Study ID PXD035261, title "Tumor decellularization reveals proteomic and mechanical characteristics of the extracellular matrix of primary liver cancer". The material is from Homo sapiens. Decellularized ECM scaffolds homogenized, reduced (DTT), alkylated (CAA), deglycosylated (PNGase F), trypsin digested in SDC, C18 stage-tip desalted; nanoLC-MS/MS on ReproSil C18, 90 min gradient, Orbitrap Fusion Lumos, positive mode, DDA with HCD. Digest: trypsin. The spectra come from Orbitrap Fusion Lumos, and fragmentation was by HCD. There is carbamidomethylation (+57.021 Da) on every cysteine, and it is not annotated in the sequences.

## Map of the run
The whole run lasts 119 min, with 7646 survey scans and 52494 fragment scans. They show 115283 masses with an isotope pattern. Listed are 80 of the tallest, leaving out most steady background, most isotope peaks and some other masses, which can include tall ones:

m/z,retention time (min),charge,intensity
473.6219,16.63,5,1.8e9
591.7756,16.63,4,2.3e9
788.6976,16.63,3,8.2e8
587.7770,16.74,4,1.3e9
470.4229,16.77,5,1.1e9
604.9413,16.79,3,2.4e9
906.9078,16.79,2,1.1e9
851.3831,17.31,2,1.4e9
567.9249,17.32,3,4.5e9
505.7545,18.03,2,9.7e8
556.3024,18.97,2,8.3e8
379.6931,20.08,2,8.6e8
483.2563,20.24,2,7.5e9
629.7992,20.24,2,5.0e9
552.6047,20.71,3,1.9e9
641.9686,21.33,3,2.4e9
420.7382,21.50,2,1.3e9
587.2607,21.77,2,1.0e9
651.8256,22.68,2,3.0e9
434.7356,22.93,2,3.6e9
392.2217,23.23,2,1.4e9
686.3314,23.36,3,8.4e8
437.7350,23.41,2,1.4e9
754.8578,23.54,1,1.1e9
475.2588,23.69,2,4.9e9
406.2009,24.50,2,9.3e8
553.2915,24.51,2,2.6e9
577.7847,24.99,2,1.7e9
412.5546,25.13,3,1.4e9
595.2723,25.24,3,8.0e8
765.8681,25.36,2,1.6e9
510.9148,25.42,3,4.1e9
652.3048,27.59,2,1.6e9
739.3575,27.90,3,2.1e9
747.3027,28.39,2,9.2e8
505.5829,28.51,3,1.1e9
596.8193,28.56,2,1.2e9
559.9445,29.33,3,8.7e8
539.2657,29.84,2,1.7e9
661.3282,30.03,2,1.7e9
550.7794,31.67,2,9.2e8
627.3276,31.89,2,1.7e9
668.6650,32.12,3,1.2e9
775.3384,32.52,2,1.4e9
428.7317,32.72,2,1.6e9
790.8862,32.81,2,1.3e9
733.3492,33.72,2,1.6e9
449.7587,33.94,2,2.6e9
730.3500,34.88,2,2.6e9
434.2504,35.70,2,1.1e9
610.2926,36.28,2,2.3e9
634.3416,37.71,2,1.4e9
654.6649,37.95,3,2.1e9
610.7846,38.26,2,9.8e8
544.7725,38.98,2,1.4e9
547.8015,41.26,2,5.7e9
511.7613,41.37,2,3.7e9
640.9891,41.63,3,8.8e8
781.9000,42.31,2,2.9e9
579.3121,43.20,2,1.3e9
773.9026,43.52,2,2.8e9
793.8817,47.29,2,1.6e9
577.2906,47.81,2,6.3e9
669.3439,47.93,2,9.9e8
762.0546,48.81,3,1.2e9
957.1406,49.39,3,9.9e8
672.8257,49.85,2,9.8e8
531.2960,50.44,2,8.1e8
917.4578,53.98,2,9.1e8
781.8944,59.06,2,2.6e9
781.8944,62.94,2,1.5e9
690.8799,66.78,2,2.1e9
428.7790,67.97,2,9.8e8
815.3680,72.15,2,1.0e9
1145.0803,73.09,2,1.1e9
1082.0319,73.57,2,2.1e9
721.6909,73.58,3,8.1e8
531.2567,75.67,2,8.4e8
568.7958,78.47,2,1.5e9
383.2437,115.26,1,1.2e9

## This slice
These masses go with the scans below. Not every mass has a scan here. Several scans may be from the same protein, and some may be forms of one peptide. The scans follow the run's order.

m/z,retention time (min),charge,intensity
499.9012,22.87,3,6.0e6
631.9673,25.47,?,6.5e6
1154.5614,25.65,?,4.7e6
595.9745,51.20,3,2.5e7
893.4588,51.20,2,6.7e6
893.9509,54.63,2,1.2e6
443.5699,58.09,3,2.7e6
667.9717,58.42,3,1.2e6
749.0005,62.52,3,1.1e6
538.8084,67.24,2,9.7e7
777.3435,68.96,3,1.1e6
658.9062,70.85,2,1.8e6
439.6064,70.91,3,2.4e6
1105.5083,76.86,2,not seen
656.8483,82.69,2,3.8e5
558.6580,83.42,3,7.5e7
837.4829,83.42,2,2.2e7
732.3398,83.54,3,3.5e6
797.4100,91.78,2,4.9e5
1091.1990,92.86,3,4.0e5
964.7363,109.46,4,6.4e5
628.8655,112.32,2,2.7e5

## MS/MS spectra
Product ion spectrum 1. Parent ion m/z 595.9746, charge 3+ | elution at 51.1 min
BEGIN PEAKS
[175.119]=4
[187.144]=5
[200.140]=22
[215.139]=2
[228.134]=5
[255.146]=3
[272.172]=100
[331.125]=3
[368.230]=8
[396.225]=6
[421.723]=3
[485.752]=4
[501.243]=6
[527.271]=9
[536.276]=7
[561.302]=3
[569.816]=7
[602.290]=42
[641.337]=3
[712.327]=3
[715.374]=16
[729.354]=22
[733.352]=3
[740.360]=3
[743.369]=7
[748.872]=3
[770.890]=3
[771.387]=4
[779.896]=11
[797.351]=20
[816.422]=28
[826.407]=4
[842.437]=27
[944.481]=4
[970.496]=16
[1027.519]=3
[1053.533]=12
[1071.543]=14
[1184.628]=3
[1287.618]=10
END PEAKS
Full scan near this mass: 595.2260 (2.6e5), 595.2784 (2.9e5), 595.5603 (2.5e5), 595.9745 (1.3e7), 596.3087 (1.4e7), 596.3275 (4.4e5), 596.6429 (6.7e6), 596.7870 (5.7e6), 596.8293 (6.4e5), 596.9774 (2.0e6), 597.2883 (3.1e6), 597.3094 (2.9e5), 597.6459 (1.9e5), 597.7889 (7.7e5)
Leading candidate: NIDRTELQTITNDPR
P(correct): 99%
Fragment matches:
- y2, 272.172
- y5, 602.290
- y7, 816.422
- b7, 842.437
- b6, 729.354
- a2, 200.140
- b8, 970.496
- y6, 715.374
- b9, 1071.543
- b9-18, 1053.533
- y13^2, 779.896
- b9-18^2, 527.271
- b9^2, 536.276
- y4, 501.243
- b2, 228.134
- int TI-28, 187.144
- y8, 944.481
- y1, 175.119
- y13-17^2, 771.387
- b8^2, 485.752
- int TND, 331.125
- b6-17, 712.327
- b13-18^2, 748.872
- b10, 1184.628
- y2-17, 255.146
- b7^2, 421.723
- y13-18^2, 770.890
- int TI, 215.139

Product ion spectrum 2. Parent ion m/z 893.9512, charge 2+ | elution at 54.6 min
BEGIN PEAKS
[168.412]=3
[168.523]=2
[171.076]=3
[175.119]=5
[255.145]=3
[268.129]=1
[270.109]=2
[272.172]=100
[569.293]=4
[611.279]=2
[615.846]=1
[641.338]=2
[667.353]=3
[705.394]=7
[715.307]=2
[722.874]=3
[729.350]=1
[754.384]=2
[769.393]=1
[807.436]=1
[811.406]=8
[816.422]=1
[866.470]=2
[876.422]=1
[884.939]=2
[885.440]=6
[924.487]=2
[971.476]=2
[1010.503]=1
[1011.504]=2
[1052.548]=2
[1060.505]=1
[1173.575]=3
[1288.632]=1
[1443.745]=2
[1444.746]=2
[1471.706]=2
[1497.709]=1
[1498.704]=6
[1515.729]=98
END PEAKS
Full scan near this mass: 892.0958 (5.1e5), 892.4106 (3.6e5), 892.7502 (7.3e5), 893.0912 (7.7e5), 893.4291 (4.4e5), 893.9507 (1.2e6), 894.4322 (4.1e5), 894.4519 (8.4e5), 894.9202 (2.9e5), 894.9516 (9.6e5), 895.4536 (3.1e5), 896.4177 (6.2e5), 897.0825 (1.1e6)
Relative to scan 1, this peptide measures about 0.99 Da heavier. Recurring here: scan 1's b6, y1, y2 and y7. Moved by the same mass: scan 1's b8 to 971.476.
Leading candidate: NIDRTELQ(+0.98)TITNDPR
P(correct): 80%
Fragment matches:
- y2, 272.172
- b13, 1515.729
- prec-17^2, 885.440
- b13-17, 1498.704
- y1, 175.119
- y12^2, 722.874
- y2-17, 255.145
- y12, 1444.746
- b8, 971.476
- prec-18^2, 884.939
- b6, 729.350
- y11, 1288.632
- y7, 816.422
- b13-18, 1497.709

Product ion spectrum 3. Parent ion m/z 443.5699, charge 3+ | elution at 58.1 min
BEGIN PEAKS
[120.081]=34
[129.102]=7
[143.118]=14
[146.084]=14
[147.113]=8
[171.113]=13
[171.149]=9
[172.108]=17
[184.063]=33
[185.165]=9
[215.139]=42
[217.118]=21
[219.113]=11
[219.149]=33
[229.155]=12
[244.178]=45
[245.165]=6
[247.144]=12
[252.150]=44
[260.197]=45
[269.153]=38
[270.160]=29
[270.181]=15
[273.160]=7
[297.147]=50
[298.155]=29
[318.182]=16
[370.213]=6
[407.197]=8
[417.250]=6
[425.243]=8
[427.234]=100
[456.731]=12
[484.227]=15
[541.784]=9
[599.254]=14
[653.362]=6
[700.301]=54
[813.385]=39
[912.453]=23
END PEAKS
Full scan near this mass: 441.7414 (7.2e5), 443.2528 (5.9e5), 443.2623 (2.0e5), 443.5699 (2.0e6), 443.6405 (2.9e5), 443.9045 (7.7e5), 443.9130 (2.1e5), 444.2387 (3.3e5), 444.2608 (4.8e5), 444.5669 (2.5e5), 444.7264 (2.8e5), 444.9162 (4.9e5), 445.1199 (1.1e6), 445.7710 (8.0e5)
Leading candidate: VFAVVITDGRHD
P(correct): 99%
Fragment matches:
- y6, 700.301
- y7, 813.385
- Imm-F, 120.081
- a2, 219.149
- y8, 912.453
- b3, 318.182
- y4, 484.227
- int AVV, 270.181
- y5, 599.254
- y8^2, 456.731
- b2, 247.144
- y10^2, 541.784
- y7^2, 407.197
- b4, 417.250

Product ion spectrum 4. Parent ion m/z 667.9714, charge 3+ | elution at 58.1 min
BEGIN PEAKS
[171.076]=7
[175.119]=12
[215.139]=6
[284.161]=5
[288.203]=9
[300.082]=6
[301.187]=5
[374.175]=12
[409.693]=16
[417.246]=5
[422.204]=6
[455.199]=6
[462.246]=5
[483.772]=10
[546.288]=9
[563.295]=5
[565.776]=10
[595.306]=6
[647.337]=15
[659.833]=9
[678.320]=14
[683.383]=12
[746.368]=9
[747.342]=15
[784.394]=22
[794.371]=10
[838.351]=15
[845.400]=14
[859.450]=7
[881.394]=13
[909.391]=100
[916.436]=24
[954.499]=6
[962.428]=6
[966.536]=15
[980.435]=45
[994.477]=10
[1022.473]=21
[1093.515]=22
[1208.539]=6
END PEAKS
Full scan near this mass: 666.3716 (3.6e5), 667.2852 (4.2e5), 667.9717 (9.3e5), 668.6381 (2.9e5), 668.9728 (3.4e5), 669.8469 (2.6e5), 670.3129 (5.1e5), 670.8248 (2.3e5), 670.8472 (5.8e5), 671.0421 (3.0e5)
Leading candidate: RGTFTDCALAN(+0.98)M(+15.99)TEQ(+0.98)IR
P(correct): 65%
Fragment matches:
- b8, 909.391
- y8, 980.435
- y8-64, 916.436
- b10, 1093.515
- b9, 1022.473
- b7, 838.351
- y5, 647.337
- b6, 678.320
- y7-64, 845.400
- a8, 881.394
- y1, 175.119
- y6, 794.371
- a9, 994.477
- y4, 546.288
- y2, 288.203
- y8-18, 962.428
- b8^2, 455.199
- b11, 1208.539
- y3, 417.246
- b4, 462.246
- b5, 563.295

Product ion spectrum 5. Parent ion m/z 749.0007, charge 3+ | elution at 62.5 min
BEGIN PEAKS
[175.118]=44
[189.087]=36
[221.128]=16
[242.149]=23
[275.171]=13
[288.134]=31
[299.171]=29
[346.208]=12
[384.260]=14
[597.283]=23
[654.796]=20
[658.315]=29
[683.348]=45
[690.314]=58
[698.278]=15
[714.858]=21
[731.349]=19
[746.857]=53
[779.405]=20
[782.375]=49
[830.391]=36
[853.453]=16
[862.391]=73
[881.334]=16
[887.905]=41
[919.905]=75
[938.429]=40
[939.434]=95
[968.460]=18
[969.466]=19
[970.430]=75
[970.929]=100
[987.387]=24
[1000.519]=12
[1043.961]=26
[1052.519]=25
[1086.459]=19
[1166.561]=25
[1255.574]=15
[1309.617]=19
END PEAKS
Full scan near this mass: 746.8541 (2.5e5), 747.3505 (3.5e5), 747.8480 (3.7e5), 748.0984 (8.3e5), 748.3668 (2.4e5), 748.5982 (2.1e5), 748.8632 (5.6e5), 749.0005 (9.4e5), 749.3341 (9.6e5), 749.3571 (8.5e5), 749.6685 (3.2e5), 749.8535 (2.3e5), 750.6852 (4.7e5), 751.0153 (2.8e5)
Leading candidate: GTFTDCALAN(+0.98)M(+15.99)TEQ(+0.98)IRQDR
P(correct): 50%
Other possibilities: GTFTDCALAN(+0.98)M(+15.99)TEQIRQ(+0.98)DR (45%)
The peaks do not settle the modification site.
Fragment matches, taking the likeliest candidate:
- y16^2 isotope, 970.929
- y16^2, 970.430
- y15^2, 919.905
- y14^2, 862.391
- y11^2, 690.314
- y12^2, 746.857
- y13^2, 782.375
- y1, 175.118
- y15-64^2, 887.905
- y16-64^2, 938.429
- y14-64^2, 830.391
- b3-18, 288.134
- y11-64^2, 658.315
- y17^2, 1043.961
- y9^2, 597.283
- y12-64^2, 714.858
- y10^2, 654.796

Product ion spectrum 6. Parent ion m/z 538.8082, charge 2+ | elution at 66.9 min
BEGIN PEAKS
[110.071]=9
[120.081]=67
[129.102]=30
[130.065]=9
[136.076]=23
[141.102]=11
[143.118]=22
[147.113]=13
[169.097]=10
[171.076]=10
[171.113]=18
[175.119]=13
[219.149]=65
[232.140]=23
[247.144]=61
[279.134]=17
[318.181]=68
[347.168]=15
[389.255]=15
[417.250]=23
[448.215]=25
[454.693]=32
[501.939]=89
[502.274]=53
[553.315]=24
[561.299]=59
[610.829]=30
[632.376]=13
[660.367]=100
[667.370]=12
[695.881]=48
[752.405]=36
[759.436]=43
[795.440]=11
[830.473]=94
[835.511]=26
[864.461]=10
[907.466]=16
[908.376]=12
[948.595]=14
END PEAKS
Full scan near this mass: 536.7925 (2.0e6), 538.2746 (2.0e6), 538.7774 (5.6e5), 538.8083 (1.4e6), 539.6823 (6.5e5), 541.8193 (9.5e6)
Relative to scan 3, this peptide measures about 252.09 Da lighter. The peaks in common include that scan's b2, b3 and b4. Shifted by that mass: scan 3's y4 to 232.140 (y2 here), y5 to 347.168 (y3 here), y6 to 448.215 (y4 here), y7 to 561.299 (y5 here), y8 to 660.367 (y6 here).
Leading candidate: VFAVVITDGR
P(correct): 99%
Fragment matches:
- y6, 660.367
- y8, 830.473
- b3, 318.181
- Imm-F, 120.081
- a2, 219.149
- b2, 247.144
- y5, 561.299
- y7, 759.436
- y4, 448.215
- y2, 232.140
- b4, 417.250
- int AV-28, 143.118
- int AV, 171.113
- a4, 389.255
- y3, 347.168
- y1, 175.119

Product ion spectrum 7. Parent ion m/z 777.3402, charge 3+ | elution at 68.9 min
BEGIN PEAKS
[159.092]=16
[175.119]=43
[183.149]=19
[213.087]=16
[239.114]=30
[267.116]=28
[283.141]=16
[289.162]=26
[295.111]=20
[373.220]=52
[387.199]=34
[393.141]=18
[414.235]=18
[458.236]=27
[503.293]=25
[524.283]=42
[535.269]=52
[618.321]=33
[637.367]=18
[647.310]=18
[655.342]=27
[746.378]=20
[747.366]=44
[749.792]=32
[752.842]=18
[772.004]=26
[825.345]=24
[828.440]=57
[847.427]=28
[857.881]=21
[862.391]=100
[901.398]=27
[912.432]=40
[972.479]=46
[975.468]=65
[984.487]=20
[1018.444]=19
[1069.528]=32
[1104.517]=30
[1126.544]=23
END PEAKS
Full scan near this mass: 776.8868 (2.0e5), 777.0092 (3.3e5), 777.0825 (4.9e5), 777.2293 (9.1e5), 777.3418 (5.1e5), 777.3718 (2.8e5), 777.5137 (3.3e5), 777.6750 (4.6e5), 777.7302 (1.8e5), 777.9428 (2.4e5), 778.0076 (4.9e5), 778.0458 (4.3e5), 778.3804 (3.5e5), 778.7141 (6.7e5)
Leading candidate: NDYATM(+15.99)LPDSTEIDQ(+0.98)DTINR at M+1
P(correct): 90%
Fragment matches:
- y7, 862.391
- y8, 975.468
- y6, 747.366
- y1, 175.119
- y5, 618.321
- y9, 1104.517
- y2, 289.162
- y4, 503.293
- b7, 825.345
- b3, 393.141
- y13^2, 752.842

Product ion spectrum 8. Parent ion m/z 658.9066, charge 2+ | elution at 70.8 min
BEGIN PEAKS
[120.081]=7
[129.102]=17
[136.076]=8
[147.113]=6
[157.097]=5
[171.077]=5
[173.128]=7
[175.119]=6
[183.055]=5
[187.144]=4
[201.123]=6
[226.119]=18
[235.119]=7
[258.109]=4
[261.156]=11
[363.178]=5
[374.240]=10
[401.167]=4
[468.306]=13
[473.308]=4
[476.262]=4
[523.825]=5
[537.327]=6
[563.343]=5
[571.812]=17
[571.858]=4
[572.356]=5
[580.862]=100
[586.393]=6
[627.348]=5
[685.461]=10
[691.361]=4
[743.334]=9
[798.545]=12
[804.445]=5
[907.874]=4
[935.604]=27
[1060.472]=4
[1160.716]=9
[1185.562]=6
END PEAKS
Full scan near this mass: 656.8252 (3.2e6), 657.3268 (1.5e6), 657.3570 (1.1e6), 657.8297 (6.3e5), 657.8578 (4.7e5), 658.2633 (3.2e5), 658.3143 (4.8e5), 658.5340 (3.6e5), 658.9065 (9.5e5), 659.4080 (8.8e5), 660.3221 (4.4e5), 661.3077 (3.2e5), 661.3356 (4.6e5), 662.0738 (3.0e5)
Leading candidate: GVPQHLVLVLGGK
P(correct): 99%
Fragment matches:
- y11^2, 580.862
- y9, 935.604
- int PQ, 226.119
- a2, 129.102
- y9^2, 468.306
- y8, 798.545
- y3, 261.156
- y7, 685.461
- y4, 374.240
- y11, 1160.716
- y1, 147.113
- y6, 586.393
- int PQH, 363.178
- b2, 157.097
- y10-17^2, 523.825
- int PQHL, 476.262
- y5, 473.308

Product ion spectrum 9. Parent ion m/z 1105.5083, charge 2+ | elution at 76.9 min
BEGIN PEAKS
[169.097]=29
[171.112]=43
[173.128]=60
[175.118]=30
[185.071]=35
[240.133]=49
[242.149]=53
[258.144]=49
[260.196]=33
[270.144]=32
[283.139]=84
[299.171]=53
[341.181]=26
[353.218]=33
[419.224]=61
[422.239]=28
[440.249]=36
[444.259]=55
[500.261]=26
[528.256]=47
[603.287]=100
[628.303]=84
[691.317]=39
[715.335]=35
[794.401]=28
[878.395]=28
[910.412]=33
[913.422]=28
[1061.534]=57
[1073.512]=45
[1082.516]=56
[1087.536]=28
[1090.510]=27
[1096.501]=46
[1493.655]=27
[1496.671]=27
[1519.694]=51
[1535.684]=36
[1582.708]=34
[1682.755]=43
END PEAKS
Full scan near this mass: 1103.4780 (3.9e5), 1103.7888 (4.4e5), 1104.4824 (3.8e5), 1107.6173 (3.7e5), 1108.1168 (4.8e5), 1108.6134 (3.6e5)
Leading candidate: unassigned

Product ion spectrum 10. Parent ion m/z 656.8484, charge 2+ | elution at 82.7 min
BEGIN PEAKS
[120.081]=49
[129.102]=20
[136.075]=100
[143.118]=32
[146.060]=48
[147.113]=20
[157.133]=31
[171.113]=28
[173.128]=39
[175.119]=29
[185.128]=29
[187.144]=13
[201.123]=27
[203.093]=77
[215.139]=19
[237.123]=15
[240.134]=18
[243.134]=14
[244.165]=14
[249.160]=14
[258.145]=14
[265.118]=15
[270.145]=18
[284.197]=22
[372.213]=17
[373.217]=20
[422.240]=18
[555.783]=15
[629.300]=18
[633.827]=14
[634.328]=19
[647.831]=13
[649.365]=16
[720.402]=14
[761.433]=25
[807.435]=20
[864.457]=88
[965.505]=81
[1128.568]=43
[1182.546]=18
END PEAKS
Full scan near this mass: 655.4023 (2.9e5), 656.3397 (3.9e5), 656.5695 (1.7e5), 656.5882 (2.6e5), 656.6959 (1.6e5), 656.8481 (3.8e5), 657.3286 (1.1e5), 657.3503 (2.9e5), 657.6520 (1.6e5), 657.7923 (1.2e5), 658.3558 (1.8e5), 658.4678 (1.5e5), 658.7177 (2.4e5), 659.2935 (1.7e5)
Leading candidate: ALYTGSALDFVR
P(correct): 99%
Fragment matches:
- Imm-Y, 136.075
- y8, 864.457
- y9, 965.505
- Imm-F, 120.081
- y10, 1128.568
- a2, 157.133
- b2, 185.128
- y1, 175.119
- y7, 807.435
- y5, 649.365
- y10-18^2, 555.783
- int YT-28, 237.123
- int YT, 265.118
- y6, 720.402

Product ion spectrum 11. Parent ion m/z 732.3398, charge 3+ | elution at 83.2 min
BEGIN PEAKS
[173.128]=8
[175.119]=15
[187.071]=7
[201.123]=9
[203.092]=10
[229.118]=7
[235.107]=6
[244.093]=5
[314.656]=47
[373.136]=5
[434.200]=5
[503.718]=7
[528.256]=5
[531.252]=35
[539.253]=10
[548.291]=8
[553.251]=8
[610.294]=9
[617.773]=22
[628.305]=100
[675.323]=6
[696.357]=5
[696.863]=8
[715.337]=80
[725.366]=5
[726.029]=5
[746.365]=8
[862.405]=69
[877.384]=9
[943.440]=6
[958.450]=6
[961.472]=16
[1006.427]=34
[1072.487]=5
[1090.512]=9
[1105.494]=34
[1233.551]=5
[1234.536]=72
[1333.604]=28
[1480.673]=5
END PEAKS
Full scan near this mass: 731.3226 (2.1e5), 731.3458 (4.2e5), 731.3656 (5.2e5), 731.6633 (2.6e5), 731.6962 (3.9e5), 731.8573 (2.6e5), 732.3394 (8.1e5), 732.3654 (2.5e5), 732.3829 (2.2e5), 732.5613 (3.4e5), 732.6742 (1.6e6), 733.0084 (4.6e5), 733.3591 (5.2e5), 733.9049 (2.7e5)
Leading candidate: YGGLHFSDQ(+0.98)VEVFSPPGSDR
P(correct): 99%
Fragment matches:
- y6, 628.305
- y7, 715.337
- b11, 1234.536
- y8, 862.405
- y6^2, 314.656
- y5, 531.252
- b10, 1105.494
- b9, 1006.427
- b12, 1333.604
- b11^2, 617.773
- y9, 961.472
- y1, 175.119
- int Q(+0.98)V-28, 201.123
- b8, 877.384
- y6-18, 610.294
- y10, 1090.512
- b10^2, 553.251
- int Q(+0.98)V, 229.118
- b9^2, 503.718
- int FS, 235.107
- b6, 675.323
- b13, 1480.673
- b5, 528.256
- y4, 434.200

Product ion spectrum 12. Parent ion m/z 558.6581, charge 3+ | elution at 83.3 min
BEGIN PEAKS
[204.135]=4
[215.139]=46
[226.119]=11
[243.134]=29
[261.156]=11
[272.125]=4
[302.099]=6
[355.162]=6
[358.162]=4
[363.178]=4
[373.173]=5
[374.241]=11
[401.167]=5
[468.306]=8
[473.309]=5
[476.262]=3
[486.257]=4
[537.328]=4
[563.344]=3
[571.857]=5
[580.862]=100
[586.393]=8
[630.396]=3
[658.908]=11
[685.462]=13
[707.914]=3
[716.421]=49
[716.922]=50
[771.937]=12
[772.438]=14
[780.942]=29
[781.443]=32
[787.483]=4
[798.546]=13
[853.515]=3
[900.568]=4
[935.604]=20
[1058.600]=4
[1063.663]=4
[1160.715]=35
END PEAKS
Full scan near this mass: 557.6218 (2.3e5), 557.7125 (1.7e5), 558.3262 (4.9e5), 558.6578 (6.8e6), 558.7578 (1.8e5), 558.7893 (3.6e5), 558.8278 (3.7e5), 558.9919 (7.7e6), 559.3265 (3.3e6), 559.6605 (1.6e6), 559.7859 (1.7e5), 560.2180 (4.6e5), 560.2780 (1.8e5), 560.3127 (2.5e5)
Against scan 8, this peptide measures about 357.15 Da heavier. Recurring here: scan 8's y5, y6, y7, y8, y9, y9^2, y11 and y11^2.
Leading candidate: IEDGVPQHLVLVLGGK
P(correct): 99%
Fragment matches:
- y11^2, 580.862
- y14^2 isotope, 716.922
- y14^2, 716.421
- a2, 215.139
- y11, 1160.715
- y15^2 isotope, 781.443
- b2, 243.134
- y15^2, 780.942
- y9, 935.604
- y15-18^2 isotope, 772.438
- y8, 798.546
- y7, 685.462
- y15-18^2, 771.937
- y3, 261.156
- int PQ, 226.119
- y13^2, 658.908
- y4, 374.241
- y9^2, 468.306
- y6, 586.393
- int EDG, 302.099
- int EDGV, 401.167
- y5, 473.309
- b3, 358.162
- int DGV, 272.125
- int PQH, 363.178
- b9-18^2, 486.257
- y2, 204.135
- y10, 1063.663
- y12^2, 630.396
- int PQHL, 476.262
- y14-17^2, 707.914

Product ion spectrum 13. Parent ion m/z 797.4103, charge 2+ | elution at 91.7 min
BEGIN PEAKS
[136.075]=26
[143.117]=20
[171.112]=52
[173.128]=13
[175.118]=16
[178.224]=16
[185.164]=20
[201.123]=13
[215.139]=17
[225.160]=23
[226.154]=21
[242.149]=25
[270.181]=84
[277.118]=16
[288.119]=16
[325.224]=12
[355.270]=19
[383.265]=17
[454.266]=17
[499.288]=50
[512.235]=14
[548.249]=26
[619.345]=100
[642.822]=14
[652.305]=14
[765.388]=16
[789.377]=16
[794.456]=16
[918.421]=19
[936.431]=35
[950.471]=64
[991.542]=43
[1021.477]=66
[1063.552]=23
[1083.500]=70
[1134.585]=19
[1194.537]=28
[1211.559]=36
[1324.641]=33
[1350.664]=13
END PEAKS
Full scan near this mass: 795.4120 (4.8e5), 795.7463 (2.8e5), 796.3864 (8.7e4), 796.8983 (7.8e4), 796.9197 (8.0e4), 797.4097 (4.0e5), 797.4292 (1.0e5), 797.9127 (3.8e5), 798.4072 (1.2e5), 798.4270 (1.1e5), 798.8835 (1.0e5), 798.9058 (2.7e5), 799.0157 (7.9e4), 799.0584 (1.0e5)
Leading candidate: VAVIQFSDDPKVEF
P(correct): 90%
Fragment matches:
- y5, 619.345
- b3, 270.181
- y9, 1083.500
- b2, 171.112
- y10, 1211.559
- y8, 936.431
- y11, 1324.641
- y10-17, 1194.537
- int IQ, 242.149
- int PK, 226.154
- a2, 143.117
- a4, 355.270
- y8-18, 918.421
- int PKVE, 454.266
- b4, 383.265
- y2-18, 277.118
- int PKV, 325.224

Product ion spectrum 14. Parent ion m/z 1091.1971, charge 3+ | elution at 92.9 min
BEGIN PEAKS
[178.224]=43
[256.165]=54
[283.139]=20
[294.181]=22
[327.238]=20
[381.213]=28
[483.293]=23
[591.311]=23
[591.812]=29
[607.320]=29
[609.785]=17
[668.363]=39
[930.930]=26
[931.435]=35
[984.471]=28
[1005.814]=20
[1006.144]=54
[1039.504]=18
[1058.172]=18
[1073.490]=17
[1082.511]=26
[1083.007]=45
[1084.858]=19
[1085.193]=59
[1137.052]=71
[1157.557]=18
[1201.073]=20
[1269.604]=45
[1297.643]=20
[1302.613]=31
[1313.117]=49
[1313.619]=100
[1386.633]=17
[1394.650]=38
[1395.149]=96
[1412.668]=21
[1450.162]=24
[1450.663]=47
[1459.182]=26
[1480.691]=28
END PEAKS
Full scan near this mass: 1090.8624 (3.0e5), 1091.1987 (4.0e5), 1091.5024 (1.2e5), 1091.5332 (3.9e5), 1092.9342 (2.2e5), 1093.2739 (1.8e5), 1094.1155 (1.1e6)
Leading candidate: VGVVQYSHEGTFEAIQ(+0.98)LDDERIDSLSSFK at M+1
P(correct): 90%
Fragment matches:
- y23^2 isotope, 1313.619
- y24^2 isotope, 1395.149
- prec-17^3, 1085.193
- b3, 256.165
- y26^3 isotope, 1006.144
- y23^2, 1313.117
- y25-17^2 isotope, 1450.663
- y22^2, 1269.604
- y6, 668.363
- y24^2, 1394.650
- y10^2 isotope, 591.812
- y3, 381.213
- b27-17^2, 1480.691
- y25-17^2, 1450.162
- b5, 483.293
- y10^2, 591.311
- y2, 294.181
- y26^3, 1005.814
- y21^2, 1201.073
- prec-18^3, 1084.858
- b11, 1157.557

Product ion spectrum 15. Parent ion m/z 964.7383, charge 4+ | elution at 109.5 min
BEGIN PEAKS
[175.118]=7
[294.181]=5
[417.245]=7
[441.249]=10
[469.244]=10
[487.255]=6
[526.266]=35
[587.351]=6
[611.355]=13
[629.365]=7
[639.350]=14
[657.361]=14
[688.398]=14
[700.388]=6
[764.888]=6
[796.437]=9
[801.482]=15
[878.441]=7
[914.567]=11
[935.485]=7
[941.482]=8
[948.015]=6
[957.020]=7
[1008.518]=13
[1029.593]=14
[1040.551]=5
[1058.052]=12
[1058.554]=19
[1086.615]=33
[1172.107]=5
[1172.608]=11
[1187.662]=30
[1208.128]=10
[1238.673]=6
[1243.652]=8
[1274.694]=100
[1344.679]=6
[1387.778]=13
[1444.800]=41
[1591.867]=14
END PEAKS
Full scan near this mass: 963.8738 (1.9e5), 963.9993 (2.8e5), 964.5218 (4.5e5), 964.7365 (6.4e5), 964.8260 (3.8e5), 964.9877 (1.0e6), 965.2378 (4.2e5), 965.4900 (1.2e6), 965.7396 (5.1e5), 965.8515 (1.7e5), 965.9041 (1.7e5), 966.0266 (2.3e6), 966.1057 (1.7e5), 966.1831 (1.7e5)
Leading candidate: ASTRYPPPAVESDAADIVFLIDSSEGVRPDGFAHIR
P(correct): 60%
Fragment matches:
- y19^2 isotope, 1058.554
- y18^2, 1008.518
- y19^2, 1058.052
- y21^2 isotope, 1172.608
- b9, 941.482
- y1, 175.118
- y16^2, 878.441
- y6, 700.388
- b10, 1040.551
- y21^2, 1172.107

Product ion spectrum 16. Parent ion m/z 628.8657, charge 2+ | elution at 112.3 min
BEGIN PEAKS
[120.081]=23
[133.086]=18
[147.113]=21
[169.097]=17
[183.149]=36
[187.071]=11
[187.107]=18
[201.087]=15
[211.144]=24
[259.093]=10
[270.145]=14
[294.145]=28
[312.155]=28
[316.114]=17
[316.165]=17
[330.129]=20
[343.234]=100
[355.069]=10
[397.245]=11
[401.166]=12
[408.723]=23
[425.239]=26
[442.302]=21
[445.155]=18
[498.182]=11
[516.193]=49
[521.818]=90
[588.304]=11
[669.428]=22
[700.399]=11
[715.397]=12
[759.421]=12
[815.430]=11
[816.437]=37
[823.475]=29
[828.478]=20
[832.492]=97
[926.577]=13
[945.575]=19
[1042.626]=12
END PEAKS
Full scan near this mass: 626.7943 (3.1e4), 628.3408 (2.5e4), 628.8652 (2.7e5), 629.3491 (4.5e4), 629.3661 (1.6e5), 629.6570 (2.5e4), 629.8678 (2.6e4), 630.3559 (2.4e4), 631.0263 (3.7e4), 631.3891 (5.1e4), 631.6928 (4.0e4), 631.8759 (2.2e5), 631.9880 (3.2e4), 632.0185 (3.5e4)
Leading candidate: PAFILAAESLPK
P(correct): 65%
Fragment matches:
- Imm-F, 120.081
- y1, 147.113
- y8, 828.478
- b3, 316.165
- b2, 169.097
- y7, 715.397

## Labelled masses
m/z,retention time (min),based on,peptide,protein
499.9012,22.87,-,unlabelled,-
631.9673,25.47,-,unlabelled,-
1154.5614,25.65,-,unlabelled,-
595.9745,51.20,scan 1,NIDRTELQTITNDPR,COL6A3
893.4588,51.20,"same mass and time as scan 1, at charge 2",NIDRTELQTITNDPR,COL6A3
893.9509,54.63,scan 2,NIDRTELQ(+0.98)TITNDPR (uncertain),"COL6A3, if the peptide is right"
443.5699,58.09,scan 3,VFAVVITDGRHD,COL6A2
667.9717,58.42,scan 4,RGTFTDCALAN(+0.98)M(+15.99)TEQ(+0.98)IR (uncertain),"COL6A2, if the peptide is right"
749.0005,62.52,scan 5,GTFTDCALAN(+0.98)M(+15.99)TEQ(+0.98)IRQDR (site uncertain),COL6A2
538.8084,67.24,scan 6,VFAVVITDGR,COL6A2
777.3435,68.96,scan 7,NDYATM(+15.99)LPDSTEIDQ(+0.98)DTINR at M+1,COL6A2
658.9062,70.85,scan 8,GVPQHLVLVLGGK,COL6A3
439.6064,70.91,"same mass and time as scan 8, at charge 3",GVPQHLVLVLGGK,COL6A3
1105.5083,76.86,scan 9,unlabelled,-
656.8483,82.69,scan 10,ALYTGSALDFVR,COL6A3
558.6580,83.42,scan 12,IEDGVPQHLVLVLGGK,COL6A3
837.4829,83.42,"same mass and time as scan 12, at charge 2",IEDGVPQHLVLVLGGK,COL6A3
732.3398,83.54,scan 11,YGGLHFSDQ(+0.98)VEVFSPPGSDR,COL6A2
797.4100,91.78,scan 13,VAVIQFSDDPKVEF,COL6A3
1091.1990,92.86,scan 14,VGVVQYSHEGTFEAIQ(+0.98)LDDERIDSLSSFK at M+1,COL6A2
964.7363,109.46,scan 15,ASTRYPPPAVESDAADIVFLIDSSEGVRPDGFAHIR (uncertain),"COL6A3, if the peptide is right"
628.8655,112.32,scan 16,PAFILAAESLPK (uncertain),"COL6A3, if the peptide is right"

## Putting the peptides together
- Scans 1, 8, 10, 12 and 13: 5 peptides of Collagen alpha-3(VI) chain (COL6A3, P12111). These scans cover residues 522-533, 1271-1284, 1536-1551 and 1577-1591 of its 3177 residues. Scans 2, 15 and 16 may belong here too.
- Scans 3, 5, 6, 7, 11 and 14: 6 peptides of Collagen alpha-2(VI) chain (COL6A2, P12110). These scans cover residues 96-115, 131-149, 214-233, 660-688 and 725-736 of its 1019 residues. Scan 4 may belong here too.